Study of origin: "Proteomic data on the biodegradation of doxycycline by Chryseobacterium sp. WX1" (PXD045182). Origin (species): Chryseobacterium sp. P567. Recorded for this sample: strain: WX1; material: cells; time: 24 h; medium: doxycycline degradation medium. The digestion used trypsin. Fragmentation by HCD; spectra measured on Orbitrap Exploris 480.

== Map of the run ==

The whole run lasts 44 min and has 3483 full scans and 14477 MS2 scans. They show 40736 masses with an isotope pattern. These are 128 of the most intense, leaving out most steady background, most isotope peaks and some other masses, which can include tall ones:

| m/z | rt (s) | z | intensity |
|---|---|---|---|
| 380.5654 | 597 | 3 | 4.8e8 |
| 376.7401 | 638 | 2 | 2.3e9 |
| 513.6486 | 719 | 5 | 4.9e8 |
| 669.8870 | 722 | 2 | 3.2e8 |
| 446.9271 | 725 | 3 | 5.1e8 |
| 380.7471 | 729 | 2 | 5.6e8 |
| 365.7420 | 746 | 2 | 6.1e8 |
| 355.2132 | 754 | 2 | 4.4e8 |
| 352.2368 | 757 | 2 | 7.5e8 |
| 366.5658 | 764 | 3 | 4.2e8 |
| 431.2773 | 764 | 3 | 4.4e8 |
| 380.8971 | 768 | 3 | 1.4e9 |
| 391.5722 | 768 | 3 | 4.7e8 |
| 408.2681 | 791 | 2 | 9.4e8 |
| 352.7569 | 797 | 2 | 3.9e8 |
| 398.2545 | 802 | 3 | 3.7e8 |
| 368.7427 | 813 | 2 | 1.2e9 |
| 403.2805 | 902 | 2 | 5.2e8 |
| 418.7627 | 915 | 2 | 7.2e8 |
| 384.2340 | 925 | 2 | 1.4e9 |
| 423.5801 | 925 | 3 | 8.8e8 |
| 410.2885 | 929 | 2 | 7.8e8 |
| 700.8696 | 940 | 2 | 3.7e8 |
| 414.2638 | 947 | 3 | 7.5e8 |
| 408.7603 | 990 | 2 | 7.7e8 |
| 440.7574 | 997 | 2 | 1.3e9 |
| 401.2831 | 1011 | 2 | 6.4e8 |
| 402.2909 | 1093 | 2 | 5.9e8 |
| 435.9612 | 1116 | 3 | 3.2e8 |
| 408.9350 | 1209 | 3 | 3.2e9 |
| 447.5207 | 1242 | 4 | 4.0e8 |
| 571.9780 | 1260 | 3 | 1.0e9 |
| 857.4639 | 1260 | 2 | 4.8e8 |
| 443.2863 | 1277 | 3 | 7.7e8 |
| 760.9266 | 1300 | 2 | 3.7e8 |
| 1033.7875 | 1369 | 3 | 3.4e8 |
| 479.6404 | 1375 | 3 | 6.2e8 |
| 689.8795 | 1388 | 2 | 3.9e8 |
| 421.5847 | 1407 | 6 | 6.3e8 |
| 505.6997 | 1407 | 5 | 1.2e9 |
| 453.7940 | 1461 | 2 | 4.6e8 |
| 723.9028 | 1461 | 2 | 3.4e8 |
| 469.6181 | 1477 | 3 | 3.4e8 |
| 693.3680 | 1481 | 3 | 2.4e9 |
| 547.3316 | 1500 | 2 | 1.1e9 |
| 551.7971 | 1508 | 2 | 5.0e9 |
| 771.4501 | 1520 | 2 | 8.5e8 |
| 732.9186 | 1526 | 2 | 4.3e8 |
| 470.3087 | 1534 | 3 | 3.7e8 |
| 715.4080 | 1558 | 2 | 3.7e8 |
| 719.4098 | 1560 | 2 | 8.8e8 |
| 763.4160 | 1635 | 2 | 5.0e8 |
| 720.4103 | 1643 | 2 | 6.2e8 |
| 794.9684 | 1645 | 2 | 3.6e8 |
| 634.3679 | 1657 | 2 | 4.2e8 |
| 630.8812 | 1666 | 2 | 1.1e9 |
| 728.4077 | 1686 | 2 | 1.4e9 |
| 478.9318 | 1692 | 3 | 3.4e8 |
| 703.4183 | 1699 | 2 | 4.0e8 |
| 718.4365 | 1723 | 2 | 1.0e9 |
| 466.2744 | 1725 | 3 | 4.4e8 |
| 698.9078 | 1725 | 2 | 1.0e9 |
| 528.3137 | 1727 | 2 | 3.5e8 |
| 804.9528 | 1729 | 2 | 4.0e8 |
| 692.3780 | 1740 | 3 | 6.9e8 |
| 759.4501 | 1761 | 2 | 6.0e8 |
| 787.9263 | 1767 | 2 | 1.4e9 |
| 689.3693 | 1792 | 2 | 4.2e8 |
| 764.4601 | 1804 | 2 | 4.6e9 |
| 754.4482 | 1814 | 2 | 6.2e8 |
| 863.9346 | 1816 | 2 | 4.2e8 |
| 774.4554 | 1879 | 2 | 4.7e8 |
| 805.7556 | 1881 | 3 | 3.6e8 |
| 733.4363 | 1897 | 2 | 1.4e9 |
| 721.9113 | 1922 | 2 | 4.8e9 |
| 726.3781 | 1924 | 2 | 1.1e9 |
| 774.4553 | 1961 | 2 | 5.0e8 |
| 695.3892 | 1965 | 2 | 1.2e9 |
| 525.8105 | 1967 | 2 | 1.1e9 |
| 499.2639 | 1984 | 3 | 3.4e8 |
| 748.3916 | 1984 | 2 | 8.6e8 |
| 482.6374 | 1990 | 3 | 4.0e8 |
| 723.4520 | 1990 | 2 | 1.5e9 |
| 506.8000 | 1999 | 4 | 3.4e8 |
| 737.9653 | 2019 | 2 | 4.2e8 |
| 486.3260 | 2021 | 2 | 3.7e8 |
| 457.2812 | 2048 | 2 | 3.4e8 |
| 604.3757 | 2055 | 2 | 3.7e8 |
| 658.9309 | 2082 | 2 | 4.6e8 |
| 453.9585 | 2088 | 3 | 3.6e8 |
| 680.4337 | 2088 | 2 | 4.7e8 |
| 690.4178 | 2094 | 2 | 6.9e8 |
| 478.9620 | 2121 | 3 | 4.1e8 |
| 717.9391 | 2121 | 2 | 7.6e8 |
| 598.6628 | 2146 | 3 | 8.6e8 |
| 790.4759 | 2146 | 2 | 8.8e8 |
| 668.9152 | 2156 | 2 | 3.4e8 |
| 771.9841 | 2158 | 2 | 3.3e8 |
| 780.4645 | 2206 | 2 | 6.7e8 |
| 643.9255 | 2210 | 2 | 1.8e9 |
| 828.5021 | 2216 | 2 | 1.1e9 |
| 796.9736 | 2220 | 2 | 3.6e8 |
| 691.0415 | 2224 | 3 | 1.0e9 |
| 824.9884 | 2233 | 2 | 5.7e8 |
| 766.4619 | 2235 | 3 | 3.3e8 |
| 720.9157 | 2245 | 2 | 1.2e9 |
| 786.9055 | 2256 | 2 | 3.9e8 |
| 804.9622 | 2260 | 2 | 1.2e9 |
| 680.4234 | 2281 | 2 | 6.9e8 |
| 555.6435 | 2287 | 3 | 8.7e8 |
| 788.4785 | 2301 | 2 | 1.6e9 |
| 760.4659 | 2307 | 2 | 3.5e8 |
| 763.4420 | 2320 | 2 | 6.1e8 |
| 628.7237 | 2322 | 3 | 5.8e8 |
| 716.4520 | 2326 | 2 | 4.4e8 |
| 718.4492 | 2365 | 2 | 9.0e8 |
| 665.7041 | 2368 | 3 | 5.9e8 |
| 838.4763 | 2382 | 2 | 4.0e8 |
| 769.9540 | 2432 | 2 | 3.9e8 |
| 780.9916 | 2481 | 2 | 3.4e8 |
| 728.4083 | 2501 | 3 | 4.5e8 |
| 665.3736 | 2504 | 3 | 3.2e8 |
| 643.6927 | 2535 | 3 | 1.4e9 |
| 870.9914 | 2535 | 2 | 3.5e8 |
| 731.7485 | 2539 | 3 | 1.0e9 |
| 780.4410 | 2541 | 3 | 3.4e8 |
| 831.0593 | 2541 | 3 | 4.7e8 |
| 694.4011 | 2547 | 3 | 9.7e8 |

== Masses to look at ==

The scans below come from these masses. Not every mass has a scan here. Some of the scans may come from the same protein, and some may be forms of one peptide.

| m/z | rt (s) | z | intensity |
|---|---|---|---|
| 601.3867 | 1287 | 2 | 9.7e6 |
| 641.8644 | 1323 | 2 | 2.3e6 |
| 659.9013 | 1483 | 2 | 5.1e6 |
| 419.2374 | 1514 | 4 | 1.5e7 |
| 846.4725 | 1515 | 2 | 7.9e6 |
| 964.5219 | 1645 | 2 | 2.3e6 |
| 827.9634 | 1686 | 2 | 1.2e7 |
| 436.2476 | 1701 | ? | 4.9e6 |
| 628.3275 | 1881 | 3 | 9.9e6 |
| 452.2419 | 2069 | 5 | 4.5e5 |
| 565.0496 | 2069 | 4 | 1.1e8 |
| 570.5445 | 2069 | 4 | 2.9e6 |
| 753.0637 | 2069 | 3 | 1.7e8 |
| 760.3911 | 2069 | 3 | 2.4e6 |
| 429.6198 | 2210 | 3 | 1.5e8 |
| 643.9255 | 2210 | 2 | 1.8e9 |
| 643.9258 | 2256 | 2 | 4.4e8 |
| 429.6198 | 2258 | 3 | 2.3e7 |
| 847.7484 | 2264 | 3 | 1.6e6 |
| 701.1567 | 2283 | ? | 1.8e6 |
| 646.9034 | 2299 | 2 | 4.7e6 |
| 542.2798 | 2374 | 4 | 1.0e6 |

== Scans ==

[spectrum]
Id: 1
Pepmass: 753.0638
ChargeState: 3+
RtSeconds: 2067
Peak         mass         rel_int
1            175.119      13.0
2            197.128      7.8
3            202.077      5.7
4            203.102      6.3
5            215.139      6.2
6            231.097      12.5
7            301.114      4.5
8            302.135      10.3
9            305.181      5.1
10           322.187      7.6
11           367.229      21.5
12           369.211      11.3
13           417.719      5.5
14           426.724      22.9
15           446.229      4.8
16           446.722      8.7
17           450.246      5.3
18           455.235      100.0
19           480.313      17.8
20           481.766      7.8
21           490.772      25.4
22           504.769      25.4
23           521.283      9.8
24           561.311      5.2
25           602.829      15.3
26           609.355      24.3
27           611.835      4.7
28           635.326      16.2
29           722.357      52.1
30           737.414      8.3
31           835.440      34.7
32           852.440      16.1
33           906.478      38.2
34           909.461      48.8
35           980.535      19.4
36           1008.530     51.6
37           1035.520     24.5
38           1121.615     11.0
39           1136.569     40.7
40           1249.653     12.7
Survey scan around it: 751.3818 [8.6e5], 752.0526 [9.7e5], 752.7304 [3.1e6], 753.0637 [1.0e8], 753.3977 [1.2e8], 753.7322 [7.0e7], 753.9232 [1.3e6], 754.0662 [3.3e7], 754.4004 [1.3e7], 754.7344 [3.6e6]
Best match: (+229.16)-HIEQDGVITEALSNAQFR (confidence 99%)
Marked peaks: 175.119 y(1)+, 197.128 IT-H2O internal, 203.102 TE-CO internal, 215.139 IT internal, 231.097 TE internal, 301.114 QDG internal, 302.135 TEA internal, 305.181 b(3)++, 322.187 y(2)+, 367.229 b(1)+, 369.211 b(4)++, 417.719 b(5)-H2O++, 426.724 b(5)++, 446.229 b(6)-H2O++, 446.722 b(6)-NH3++, 450.246 y(3)+, 455.235 b(6)++, 480.313 b(2)+, 504.769 b(7)++, 521.283 y(4)+, 561.311 b(8)++, 602.829 b(9)-H2O++, 609.355 b(3)+, 611.835 b(9)++, 635.326 y(5)+, 722.357 y(6)+, 737.414 b(4)+, 835.440 y(7)+, 852.440 b(5)+, 906.478 y(8)+, 909.461 b(6)+, 980.535 a(7)+, 1008.530 b(7)+, 1035.520 y(9)+, 1121.615 b(8)+, 1136.569 y(10)+, 1249.653 y(11)+

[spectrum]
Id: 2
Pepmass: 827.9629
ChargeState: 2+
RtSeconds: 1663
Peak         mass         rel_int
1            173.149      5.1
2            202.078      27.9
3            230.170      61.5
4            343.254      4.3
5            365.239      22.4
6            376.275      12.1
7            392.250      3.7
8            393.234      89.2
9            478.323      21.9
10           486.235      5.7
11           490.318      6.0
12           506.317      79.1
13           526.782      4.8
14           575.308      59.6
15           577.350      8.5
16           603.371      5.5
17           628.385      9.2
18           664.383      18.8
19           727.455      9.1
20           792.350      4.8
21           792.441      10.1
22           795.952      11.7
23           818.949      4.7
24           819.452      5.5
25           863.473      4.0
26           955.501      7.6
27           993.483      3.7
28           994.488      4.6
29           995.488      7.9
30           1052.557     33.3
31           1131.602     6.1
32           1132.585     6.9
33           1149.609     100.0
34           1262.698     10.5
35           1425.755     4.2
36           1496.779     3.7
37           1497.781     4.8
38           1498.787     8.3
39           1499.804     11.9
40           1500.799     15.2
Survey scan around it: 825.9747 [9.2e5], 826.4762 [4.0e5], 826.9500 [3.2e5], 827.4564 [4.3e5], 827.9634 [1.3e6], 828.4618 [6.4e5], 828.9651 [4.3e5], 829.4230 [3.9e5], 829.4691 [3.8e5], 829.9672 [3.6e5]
Best match: (+229.16)-YLPPYQSSNK(+229.16) (confidence 99%)
Marked peaks: 230.170 whole tag, 365.239 a(1)+, 376.275 y(1)+, 393.234 b(1)+, 478.323 a(2)+, 486.235 PPYQ internal, 490.318 y(2)+, 506.317 b(2)+, 526.782 y(7)++, 575.308 y(8)++, 577.350 y(3)+, 603.371 b(3)+, 664.383 y(4)+, 792.441 y(5)+, 819.452 parent-NH3++, 955.501 y(6)+, 1052.557 y(7)+, 1131.602 y(8)-H2O+, 1132.585 y(8)-NH3+, 1149.609 y(8)+, 1262.698 y(9)+

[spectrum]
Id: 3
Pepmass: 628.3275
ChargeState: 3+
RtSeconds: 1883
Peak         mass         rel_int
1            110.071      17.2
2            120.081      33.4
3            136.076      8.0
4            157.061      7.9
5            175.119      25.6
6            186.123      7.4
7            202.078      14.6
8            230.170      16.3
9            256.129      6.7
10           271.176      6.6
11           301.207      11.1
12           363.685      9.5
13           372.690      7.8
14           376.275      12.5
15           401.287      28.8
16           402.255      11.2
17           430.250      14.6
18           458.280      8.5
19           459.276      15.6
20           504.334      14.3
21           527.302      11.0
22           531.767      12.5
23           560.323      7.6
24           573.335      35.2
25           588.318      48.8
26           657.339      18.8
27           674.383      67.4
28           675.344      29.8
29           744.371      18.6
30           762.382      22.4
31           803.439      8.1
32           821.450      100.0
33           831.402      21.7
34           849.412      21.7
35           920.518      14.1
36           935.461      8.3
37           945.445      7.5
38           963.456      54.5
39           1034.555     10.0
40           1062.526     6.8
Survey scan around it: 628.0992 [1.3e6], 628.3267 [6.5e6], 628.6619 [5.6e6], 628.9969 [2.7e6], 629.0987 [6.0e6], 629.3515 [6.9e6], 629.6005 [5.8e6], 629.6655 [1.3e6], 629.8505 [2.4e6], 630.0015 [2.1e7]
Best match: (+229.16)-ATGESSSNVFTGDIIR (confidence 99%)
Marked peaks: 120.081 immonium F, 175.119 y(1)+, 230.170 whole tag, 271.176 y(2)-NH3+, 301.207 b(1)+, 401.287 y(3)+, 402.255 b(2)+, 459.276 b(3)+, 560.323 a(4)+, 573.335 y(5)+, 588.318 b(4)+, 657.339 b(5)-H2O+, 674.383 y(6)+, 675.344 b(5)+, 744.371 b(6)-H2O+, 762.382 b(6)+, 803.439 y(7)-H2O+, 821.450 y(7)+, 831.402 b(7)-H2O+, 849.412 b(7)+, 920.518 y(8)+, 935.461 a(8)+, 945.445 b(8)-H2O+, 963.456 b(8)+, 1034.555 y(9)+, 1062.526 b(9)+

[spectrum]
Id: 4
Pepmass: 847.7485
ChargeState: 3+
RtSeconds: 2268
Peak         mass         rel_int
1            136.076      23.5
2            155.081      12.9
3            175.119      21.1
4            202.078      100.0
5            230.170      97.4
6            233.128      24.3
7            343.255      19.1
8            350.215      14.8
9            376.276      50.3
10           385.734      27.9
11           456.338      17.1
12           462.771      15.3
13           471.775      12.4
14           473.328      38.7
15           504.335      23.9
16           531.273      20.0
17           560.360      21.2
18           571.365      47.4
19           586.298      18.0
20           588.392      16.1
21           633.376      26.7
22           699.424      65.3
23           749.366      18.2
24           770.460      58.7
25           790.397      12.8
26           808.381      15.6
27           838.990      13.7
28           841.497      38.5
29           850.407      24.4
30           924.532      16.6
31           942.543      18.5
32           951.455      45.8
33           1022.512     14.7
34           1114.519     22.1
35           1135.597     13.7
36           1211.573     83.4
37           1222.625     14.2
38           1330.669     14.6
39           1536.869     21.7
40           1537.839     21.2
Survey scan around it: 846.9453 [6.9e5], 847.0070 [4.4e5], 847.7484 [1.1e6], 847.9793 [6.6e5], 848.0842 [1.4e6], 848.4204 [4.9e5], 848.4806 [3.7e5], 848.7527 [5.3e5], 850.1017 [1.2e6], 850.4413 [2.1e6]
Best match: (+229.16)-LLDQAATASDDPYTTYYFTR (confidence 99%)
Marked peaks: 136.076 immonium Y, 175.119 y(1)+, 230.170 whole tag, 343.255 b(1)+, 456.338 b(2)+, 571.365 b(3)+, 586.298 y(4)+, 699.424 b(4)+, 749.366 y(5)+, 770.460 b(5)+, 841.497 b(6)+, 850.407 y(6)+, 924.532 b(7)-H2O+, 942.543 b(7)+, 951.455 y(7)+, 1114.519 y(8)+, 1211.573 y(9)+, 1330.669 b(11)+

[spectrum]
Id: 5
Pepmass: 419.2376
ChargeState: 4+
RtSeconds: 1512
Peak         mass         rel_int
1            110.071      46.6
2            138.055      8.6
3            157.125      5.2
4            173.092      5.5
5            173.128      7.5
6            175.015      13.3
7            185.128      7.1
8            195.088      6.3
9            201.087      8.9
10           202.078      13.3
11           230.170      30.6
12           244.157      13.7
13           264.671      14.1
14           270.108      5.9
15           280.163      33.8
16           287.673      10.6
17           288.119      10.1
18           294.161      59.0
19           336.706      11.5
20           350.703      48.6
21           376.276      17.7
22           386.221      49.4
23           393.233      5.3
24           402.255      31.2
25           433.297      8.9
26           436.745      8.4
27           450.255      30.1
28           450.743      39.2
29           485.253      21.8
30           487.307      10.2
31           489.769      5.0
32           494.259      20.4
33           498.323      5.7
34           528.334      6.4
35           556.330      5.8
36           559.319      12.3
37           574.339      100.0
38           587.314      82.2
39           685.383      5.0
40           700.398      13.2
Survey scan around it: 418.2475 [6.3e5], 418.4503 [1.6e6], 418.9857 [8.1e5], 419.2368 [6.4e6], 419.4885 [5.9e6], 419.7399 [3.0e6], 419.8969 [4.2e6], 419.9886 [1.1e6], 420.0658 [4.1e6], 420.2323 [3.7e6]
Best match: (+229.16)-YGHLAESIDT(-18.01)K(+229.16) (confidence 55%); or (+229.16)-YGHLAESID(-18.01)TK(+229.16) (confidence 35%)
Too few site-determining ions to place the modification firmly.
Marked peaks, taking the likeliest candidate: 110.071 immonium H, 173.092 AE-CO internal, 185.128 LA internal, 195.088 GH internal, 201.087 AE internal, 230.170 whole tag, 270.108 AES-H2O internal, 287.673 y(3)++, 288.119 AES internal, 294.161 b(3)++, 350.703 b(4)++, 376.276 y(1)+, 386.221 b(5)++, 393.233 b(1)+, 450.255 b(2)+, 450.743 b(6)++, 485.253 b(7)-H2O++, 494.259 b(7)++, 556.330 y(3)-H2O+, 559.319 a(3)+, 574.339 y(3)+, 587.314 b(3)+, 700.398 b(4)+

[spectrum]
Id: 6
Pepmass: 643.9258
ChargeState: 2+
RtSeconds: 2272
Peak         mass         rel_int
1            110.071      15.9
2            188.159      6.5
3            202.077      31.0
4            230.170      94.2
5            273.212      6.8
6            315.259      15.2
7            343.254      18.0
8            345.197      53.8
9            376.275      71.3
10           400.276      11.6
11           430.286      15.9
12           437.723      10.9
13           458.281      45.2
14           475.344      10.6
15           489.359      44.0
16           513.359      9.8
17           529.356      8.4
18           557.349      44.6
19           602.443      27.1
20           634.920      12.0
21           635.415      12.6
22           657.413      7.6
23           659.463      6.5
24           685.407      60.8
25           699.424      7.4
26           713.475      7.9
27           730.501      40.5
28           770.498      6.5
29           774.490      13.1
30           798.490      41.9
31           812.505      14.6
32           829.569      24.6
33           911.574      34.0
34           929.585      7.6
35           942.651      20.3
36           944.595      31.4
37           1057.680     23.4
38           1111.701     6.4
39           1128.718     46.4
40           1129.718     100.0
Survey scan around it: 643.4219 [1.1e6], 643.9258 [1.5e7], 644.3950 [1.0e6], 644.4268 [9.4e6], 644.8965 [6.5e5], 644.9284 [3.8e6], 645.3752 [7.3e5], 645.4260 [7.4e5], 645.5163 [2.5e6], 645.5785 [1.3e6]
Best match: (+229.16)-DLVQILK(+229.16) (confidence 90%)
Marked peaks: 230.170 whole tag, 345.197 b(1)+, 376.275 y(1)+, 430.286 a(2)+, 458.281 b(2)+, 489.359 y(2)+, 529.356 a(3)+, 557.349 b(3)+, 602.443 y(3)+, 634.920 parent-H2O++, 635.415 parent-NH3++, 657.413 a(4)+, 685.407 b(4)+, 713.475 y(4)-NH3+, 730.501 y(4)+, 770.498 a(5)+, 798.490 b(5)+, 829.569 y(5)+, 911.574 b(6)+, 942.651 y(6)+

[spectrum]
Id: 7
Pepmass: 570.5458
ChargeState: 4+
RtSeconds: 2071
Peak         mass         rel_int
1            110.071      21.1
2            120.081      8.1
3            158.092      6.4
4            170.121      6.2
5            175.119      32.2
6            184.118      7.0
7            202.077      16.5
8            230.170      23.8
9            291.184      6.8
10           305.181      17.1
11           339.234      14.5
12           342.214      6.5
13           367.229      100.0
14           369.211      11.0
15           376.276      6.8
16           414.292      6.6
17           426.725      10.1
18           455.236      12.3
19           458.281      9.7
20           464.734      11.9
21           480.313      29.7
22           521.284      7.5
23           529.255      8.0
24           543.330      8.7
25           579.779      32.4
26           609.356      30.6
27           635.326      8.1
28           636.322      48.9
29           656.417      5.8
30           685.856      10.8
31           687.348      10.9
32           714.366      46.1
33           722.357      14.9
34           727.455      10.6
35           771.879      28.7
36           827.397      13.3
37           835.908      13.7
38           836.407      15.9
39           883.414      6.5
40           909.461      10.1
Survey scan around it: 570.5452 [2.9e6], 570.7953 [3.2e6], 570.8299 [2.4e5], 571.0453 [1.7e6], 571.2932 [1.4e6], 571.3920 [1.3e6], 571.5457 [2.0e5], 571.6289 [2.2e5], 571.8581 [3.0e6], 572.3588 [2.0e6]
Compared with scan 1, this peptide measures about 21.98 Da heavier. Shared peaks include that scan's b(4)++, b(5)++, b(6)+, b(6)++, y(1)+, y(4)+, y(5)+ and y(6)+.
Best match: (+229.16)-HIEQDGVITEALSNAQFR and a sodium ion in place of a proton (+21.982 Da), position not fixed by the fragments (confidence 90%)
Marked peaks: 110.071 immonium H, 120.081 immonium F, 158.092 y(1)-NH3+, 175.119 y(1)+, 184.118 b(1)++, 230.170 whole tag, 305.181 b(3)++, 339.234 a(1)+, 367.229 b(1)+, 369.211 b(4)++, 426.725 b(5)++, 455.236 b(6)++, 480.313 b(2)+, 521.284 y(4)+, 529.255 y(9)++, 579.779 y(10)++, 609.356 b(3)+, 635.326 y(5)+, 636.322 y(11)++, 685.856 y(12)++, 687.348 b(10)++, 714.366 y(13)++, 722.357 y(6)+, 771.879 y(14)++, 827.397 y(15)-NH3++, 835.908 y(15)++, 836.407 y(15)++ M+1, 909.461 b(6)+

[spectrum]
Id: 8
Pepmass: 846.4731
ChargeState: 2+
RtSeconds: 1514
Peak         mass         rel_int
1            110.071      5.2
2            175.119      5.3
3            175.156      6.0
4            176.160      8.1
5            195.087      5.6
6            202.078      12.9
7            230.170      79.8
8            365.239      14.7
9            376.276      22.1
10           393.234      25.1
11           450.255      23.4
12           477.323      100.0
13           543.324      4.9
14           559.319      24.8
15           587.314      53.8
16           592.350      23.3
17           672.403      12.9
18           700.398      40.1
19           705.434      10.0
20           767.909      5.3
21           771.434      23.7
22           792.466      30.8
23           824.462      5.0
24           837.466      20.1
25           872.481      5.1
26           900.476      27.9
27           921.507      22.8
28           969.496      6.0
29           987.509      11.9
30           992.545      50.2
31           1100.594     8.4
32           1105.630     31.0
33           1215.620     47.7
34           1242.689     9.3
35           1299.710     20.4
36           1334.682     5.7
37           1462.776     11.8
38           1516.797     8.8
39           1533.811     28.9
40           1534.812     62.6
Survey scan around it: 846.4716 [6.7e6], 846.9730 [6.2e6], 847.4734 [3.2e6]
Best match: (+229.16)-YGHLAESIDTK(+229.16) (confidence 99%)
Marked peaks: 110.071 immonium H, 195.087 GH internal, 230.170 whole tag, 365.239 a(1)+, 376.276 y(1)+, 393.234 b(1)+, 450.255 b(2)+, 477.323 y(2)+, 559.319 a(3)+, 587.314 b(3)+, 592.350 y(3)+, 672.403 a(4)+, 700.398 b(4)+, 705.434 y(4)+, 771.434 b(5)+, 792.466 y(5)+, 837.466 parent-H2O++, 872.481 a(6)+, 900.476 b(6)+, 921.507 y(6)+, 969.496 b(7)-H2O+, 987.509 b(7)+, 992.545 y(7)+, 1100.594 b(8)+, 1105.630 y(8)+, 1215.620 b(9)+, 1242.689 y(9)+, 1299.710 y(10)+

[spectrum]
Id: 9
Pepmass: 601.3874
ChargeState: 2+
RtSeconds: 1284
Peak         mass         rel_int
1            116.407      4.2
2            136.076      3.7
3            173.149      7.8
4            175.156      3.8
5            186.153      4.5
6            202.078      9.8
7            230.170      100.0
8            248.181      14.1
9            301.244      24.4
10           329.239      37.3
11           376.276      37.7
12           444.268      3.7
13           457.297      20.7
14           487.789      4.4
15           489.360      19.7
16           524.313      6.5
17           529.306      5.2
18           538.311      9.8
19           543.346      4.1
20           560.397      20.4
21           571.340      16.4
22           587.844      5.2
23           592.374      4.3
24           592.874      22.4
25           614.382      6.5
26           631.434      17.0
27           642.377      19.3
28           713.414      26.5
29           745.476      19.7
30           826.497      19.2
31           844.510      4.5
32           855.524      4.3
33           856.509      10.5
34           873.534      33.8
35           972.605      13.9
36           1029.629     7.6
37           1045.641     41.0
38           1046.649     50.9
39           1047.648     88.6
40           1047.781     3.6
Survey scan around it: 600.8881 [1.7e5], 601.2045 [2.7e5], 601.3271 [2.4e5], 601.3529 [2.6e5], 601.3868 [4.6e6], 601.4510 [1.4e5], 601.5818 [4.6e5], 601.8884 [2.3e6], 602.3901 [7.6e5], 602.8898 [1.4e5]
Best match: (+229.16)-LNGQAIK(+229.16) (confidence 50%); or another sequence or form (confidence 50%)
Marked peaks: 230.170 whole tag, 376.276 y(1)+, 457.297 b(2)+, 489.360 y(2)+, 560.397 y(3)+, 592.874 parent-NH3++, 614.382 a(4)+, 642.377 b(4)+, 713.414 b(5)+, 745.476 y(5)+, 826.497 b(6)+

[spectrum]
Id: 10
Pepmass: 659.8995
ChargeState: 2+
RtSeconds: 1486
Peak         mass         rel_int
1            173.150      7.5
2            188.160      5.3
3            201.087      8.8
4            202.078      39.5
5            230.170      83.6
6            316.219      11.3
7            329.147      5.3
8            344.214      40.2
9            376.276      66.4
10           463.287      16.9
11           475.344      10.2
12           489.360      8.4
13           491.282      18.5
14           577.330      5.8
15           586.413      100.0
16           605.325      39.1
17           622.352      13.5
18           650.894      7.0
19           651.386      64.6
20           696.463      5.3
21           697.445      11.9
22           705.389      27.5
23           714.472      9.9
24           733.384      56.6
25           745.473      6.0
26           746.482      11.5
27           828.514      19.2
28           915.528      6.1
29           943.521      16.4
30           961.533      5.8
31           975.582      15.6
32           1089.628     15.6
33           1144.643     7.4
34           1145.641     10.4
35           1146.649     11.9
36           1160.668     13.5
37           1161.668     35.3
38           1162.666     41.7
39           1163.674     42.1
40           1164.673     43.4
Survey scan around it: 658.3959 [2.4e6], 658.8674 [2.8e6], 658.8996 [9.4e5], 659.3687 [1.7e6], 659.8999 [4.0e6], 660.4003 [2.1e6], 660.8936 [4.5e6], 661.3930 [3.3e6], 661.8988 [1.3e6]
Best match: (+229.16)-NFNQPIK(+229.16) (confidence 99%)
Marked peaks: 230.170 whole tag, 316.219 a(1)+, 344.214 b(1)+, 376.276 y(1)+, 463.287 a(2)+, 489.360 y(2)+, 491.282 b(2)+, 577.330 a(3)+, 586.413 y(3)+, 605.325 b(3)+, 650.894 parent-H2O++, 651.386 parent-NH3++, 696.463 y(4)-H2O+, 697.445 y(4)-NH3+, 705.389 a(4)+, 714.472 y(4)+, 733.384 b(4)+, 828.514 y(5)+, 915.528 a(6)+, 943.521 b(6)+, 975.582 y(6)+

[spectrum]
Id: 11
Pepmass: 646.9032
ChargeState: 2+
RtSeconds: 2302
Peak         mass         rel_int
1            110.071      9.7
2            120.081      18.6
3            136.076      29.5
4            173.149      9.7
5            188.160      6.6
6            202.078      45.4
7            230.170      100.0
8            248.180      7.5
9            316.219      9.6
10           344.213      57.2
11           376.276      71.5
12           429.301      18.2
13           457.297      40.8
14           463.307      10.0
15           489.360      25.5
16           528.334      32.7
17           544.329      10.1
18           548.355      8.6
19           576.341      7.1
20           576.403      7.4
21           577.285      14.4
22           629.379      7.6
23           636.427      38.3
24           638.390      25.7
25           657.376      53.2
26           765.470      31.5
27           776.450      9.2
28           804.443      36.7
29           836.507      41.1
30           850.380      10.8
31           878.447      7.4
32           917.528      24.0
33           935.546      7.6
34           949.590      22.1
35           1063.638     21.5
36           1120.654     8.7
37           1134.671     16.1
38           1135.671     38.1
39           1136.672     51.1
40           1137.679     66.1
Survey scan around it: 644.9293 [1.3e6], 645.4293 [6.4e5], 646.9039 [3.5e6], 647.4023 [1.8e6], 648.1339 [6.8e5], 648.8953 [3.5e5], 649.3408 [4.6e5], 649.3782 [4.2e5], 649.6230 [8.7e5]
Best match: (+229.16)-NLAEFLK(+229.16) (confidence 50%); or (+229.16)-NLAEFIK(+229.16) (confidence 50%)
Leucine and isoleucine cannot be told apart here.
Marked peaks, taking the likeliest candidate: 120.081 immonium F, 230.170 whole tag, 316.219 a(1)+, 344.213 b(1)+, 376.276 y(1)+, 429.301 a(2)+, 457.297 b(2)+, 489.360 y(2)+, 528.334 b(3)+, 629.379 a(4)+, 636.427 y(3)+, 638.390 parent-NH3++, 657.376 b(4)+, 765.470 y(4)+, 776.450 a(5)+, 804.443 b(5)+, 836.507 y(5)+, 917.528 b(6)+, 949.590 y(6)+

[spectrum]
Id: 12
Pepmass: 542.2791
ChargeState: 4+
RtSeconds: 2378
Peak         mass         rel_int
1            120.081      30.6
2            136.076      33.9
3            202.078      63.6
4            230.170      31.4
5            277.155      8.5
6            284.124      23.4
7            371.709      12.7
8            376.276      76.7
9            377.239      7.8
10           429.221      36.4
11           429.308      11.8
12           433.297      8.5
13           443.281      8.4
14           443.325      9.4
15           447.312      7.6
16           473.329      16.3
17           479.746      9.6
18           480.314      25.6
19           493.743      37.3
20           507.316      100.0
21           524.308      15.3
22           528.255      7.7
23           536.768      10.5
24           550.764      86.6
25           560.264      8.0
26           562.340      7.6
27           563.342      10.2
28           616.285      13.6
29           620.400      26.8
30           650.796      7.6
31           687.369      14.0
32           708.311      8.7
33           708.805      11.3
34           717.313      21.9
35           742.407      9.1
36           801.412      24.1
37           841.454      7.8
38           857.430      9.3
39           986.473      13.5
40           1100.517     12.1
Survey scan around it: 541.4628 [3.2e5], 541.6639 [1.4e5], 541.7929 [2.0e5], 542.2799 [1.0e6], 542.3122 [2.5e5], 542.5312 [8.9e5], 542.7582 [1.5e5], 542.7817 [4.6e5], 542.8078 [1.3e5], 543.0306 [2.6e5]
Best match: (+229.16)-LHFDDENMSDLLMK(+229.16) (confidence 99%)
Marked peaks: 120.081 immonium F, 230.170 whole tag, 371.709 b(4)++, 376.276 y(1)+, 429.221 b(5)++, 480.314 b(2)+, 493.743 b(6)++, 507.316 y(2)+, 550.764 b(7)++, 616.285 b(8)++, 620.400 y(3)+, 650.796 b(9)-H2O++, 708.311 b(10)-H2O++, 708.805 b(10)-NH3++, 717.313 b(10)++, 742.407 b(4)+, 857.430 b(5)+, 986.473 b(6)+, 1100.517 b(7)+

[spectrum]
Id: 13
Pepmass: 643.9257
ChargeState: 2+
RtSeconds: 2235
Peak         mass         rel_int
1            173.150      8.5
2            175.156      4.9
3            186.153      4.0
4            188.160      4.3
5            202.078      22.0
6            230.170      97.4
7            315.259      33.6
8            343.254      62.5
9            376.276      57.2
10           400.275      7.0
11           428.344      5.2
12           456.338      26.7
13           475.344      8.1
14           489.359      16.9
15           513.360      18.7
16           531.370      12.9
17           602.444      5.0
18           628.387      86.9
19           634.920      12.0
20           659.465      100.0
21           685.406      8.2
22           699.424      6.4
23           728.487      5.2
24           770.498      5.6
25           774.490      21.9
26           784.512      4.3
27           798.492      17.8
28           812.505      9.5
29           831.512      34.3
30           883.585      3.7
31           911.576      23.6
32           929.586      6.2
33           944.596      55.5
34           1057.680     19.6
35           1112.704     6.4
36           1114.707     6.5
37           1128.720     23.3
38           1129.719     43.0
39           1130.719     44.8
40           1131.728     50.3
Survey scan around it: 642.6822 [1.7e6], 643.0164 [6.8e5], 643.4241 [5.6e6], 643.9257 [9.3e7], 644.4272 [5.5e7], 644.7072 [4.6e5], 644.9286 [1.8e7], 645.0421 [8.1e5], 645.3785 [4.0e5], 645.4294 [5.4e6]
Best match: (+229.16)-LLGN(+0.98)GLIK(+229.16) (confidence 95%)
Marked peaks: 230.170 whole tag, 315.259 a(1)+, 343.254 b(1)+, 376.276 y(1)+, 428.344 a(2)+, 456.338 b(2)+, 489.359 y(2)+, 513.360 b(3)+, 602.444 y(3)+, 628.387 b(4)+, 634.920 parent-H2O++, 659.465 y(4)+, 685.406 b(5)+, 770.498 a(6)+, 774.490 y(5)+, 798.492 b(6)+, 831.512 y(6)+, 883.585 a(7)+, 911.576 b(7)+, 944.596 y(7)+

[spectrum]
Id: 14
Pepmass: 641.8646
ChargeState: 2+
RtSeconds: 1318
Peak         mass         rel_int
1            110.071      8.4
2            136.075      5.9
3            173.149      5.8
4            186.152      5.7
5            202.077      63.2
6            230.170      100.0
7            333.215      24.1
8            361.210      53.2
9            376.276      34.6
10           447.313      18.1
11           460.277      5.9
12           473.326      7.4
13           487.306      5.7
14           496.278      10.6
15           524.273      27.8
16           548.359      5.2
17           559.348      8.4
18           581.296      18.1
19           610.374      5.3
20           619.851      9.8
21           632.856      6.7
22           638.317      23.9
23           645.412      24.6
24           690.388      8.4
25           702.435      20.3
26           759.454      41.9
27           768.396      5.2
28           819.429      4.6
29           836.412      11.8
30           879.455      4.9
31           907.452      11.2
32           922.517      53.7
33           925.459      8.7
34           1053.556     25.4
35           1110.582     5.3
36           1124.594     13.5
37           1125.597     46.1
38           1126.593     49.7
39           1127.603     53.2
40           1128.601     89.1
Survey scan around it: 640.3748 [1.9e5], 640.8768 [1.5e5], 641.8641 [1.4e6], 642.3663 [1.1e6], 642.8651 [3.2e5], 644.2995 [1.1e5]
Best match: (+229.16)-MYGGPTAK(+229.16) (confidence 99%)
Marked peaks: 136.075 immonium Y, 230.170 whole tag, 333.215 a(1)+, 361.210 b(1)+, 376.276 y(1)+, 447.313 y(2)+, 496.278 a(2)+, 524.273 b(2)+, 548.359 y(3)+, 581.296 b(3)+, 632.856 parent-H2O++, 638.317 b(4)+, 645.412 y(4)+, 702.435 y(5)+, 759.454 y(6)+, 836.412 b(6)+, 879.455 a(7)+, 907.452 b(7)+, 922.517 y(7)+

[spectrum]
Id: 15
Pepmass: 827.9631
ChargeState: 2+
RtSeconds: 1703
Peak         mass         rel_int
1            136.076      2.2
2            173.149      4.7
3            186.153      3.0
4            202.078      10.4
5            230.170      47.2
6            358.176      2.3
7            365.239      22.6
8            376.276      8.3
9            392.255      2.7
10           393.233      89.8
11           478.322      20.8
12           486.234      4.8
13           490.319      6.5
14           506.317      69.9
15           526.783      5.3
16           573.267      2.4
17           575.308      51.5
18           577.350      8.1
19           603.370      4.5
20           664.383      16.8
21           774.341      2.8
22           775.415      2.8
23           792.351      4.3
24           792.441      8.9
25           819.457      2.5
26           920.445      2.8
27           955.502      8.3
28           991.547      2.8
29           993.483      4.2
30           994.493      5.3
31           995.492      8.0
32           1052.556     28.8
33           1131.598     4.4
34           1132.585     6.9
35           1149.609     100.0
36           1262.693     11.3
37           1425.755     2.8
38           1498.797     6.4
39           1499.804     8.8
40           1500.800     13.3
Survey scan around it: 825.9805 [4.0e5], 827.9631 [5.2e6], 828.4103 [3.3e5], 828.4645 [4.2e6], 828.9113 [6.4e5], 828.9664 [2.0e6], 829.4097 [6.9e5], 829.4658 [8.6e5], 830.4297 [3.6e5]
Same precursor as scan 2. The peaks in common include that scan's y(4)+, y(5)+, y(6)+, y(7)+, y(7)++, y(8)+, y(8)++ and y(9)+.
Best match: (+229.16)-YLPPYQSSNK(+229.16) (confidence 99%)
Marked peaks: 136.076 immonium Y, 230.170 whole tag, 358.176 PPY internal, 365.239 a(1)+, 376.276 y(1)+, 393.233 b(1)+, 478.322 a(2)+, 486.234 PPYQ internal, 490.319 y(2)+, 506.317 b(2)+, 526.783 y(7)++, 573.267 PPYQS internal, 575.308 y(8)++, 577.350 y(3)+, 603.370 b(3)+, 664.383 y(4)+, 775.415 y(5)-NH3+, 792.441 y(5)+, 819.457 parent-NH3++, 955.502 y(6)+, 991.547 b(6)+, 1052.556 y(7)+, 1131.598 y(8)-H2O+, 1132.585 y(8)-NH3+, 1149.609 y(8)+, 1262.693 y(9)+

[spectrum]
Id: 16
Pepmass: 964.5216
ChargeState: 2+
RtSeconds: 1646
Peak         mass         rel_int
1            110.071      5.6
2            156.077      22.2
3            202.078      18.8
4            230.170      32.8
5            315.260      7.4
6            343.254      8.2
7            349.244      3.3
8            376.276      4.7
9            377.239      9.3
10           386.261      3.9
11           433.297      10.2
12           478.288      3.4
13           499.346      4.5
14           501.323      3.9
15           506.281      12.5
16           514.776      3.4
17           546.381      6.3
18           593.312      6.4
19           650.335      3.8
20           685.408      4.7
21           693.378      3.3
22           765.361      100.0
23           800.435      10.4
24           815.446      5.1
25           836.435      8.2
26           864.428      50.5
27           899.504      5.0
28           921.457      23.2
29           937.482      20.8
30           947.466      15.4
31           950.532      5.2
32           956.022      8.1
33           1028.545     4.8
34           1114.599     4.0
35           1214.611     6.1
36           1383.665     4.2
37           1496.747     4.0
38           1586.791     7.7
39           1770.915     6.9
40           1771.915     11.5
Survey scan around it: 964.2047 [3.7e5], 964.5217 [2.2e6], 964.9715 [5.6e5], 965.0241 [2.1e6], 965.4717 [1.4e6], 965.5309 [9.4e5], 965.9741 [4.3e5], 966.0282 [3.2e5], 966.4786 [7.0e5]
Best match: (+229.16)-IGTANEYSSTEIGK(+229.16) (confidence 90%)
Marked peaks: 230.170 whole tag, 315.260 a(1)+, 343.254 b(1)+, 376.276 y(1)+, 433.297 y(2)+, 501.323 b(3)+, 546.381 y(3)+, 815.446 b(6)+, 950.532 y(7)+

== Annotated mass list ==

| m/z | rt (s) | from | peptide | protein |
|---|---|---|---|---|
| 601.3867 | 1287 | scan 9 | (+229.16)-LNGQAIK(+229.16) (only a guess) | Beta-galactosidase (A0A411DJD6), if the peptide is right |
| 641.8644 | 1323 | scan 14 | (+229.16)-MYGGPTAK(+229.16) | MCE family protein (A0A411DP20) |
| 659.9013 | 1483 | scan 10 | (+229.16)-NFNQPIK(+229.16) | Beta-galactosidase (A0A411DJD6) |
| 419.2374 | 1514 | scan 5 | (+229.16)-YGHLAESIDT(-18.01)K(+229.16) (site uncertain) | MCE family protein (A0A411DP20) |
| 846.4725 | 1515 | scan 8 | (+229.16)-YGHLAESIDTK(+229.16) | MCE family protein (A0A411DP20) |
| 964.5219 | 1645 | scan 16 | (+229.16)-IGTANEYSSTEIGK(+229.16) | Tetratricopeptide repeat protein (A0A411DRL9) |
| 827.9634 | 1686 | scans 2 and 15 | (+229.16)-YLPPYQSSNK(+229.16) | Xaa-Pro aminopeptidase (A0A411DL34) |
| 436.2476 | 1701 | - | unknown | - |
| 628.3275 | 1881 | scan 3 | (+229.16)-ATGESSSNVFTGDIIR | Uncharacterized protein (A0A411DQB8) |
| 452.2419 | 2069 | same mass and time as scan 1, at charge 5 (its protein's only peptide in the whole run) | (+229.16)-HIEQDGVITEALSNAQFR | infA (rests on one peptide) |
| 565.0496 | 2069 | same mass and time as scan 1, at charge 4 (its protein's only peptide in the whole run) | (+229.16)-HIEQDGVITEALSNAQFR | infA (rests on one peptide) |
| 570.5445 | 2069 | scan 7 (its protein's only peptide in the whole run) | (+229.16)-HIEQDGVITEALSNAQFR + a sodium ion in place of a proton (+21.982 Da) (site open) | infA (rests on one peptide) |
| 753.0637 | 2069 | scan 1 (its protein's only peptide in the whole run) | (+229.16)-HIEQDGVITEALSNAQFR | infA (rests on one peptide) |
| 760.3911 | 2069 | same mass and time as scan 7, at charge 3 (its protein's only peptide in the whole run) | (+229.16)-HIEQDGVITEALSNAQFR with a sodium ion in place of a proton (+21.982 Da) (unlocalised) | infA (rests on one peptide) |
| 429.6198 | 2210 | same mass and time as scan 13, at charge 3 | (+229.16)-LLGN(+0.98)GLIK(+229.16) | Xaa-Pro aminopeptidase (A0A411DL34) |
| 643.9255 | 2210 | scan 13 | (+229.16)-LLGN(+0.98)GLIK(+229.16) | Xaa-Pro aminopeptidase (A0A411DL34) |
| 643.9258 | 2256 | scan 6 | (+229.16)-DLVQILK(+229.16) | - |
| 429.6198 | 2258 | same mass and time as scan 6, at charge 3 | (+229.16)-DLVQILK(+229.16) | - |
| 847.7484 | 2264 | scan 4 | (+229.16)-LLDQAATASDDPYTTYYFTR | Tetratricopeptide repeat protein (A0A411DRL9) |
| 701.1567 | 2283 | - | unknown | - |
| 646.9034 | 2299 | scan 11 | (+229.16)-NLAEFLK(+229.16) (I or L uncertain) | Beta-galactosidase (A0A411DJD6) |
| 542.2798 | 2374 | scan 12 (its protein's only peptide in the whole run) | (+229.16)-LHFDDENMSDLLMK(+229.16) | Glycine betaine ABC transporter substrate-binding protein (A0A411DQC5) (rests on one peptide) |

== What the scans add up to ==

- Scans 2, 13 and 15: 2 peptides of Xaa-Pro aminopeptidase (EU348_07815, A0A411DL34, Chryseobacterium indologenes). These scans cover residues 125-134 and 443-450 of its 464 residues.
- Scans 4 and 16: 2 peptides of Tetratricopeptide repeat protein (EU348_18265, A0A411DRL9, Chryseobacterium indologenes). These scans cover residues 102-115 and 172-191 of its 235 residues.
- Scans 5, 8 and 14: 2 peptides of MCE family protein (EU348_13330, A0A411DP20, Chryseobacterium indologenes). These scans cover residues 116-123 and 230-240 of its 316 residues.
- Scans 10 and 11: 2 peptides of Beta-galactosidase (EU348_03995, A0A411DJD6, Chryseobacterium indologenes). These scans cover residues 101-107 and 422-428 of its 627 residues. Scan 9 may belong here too.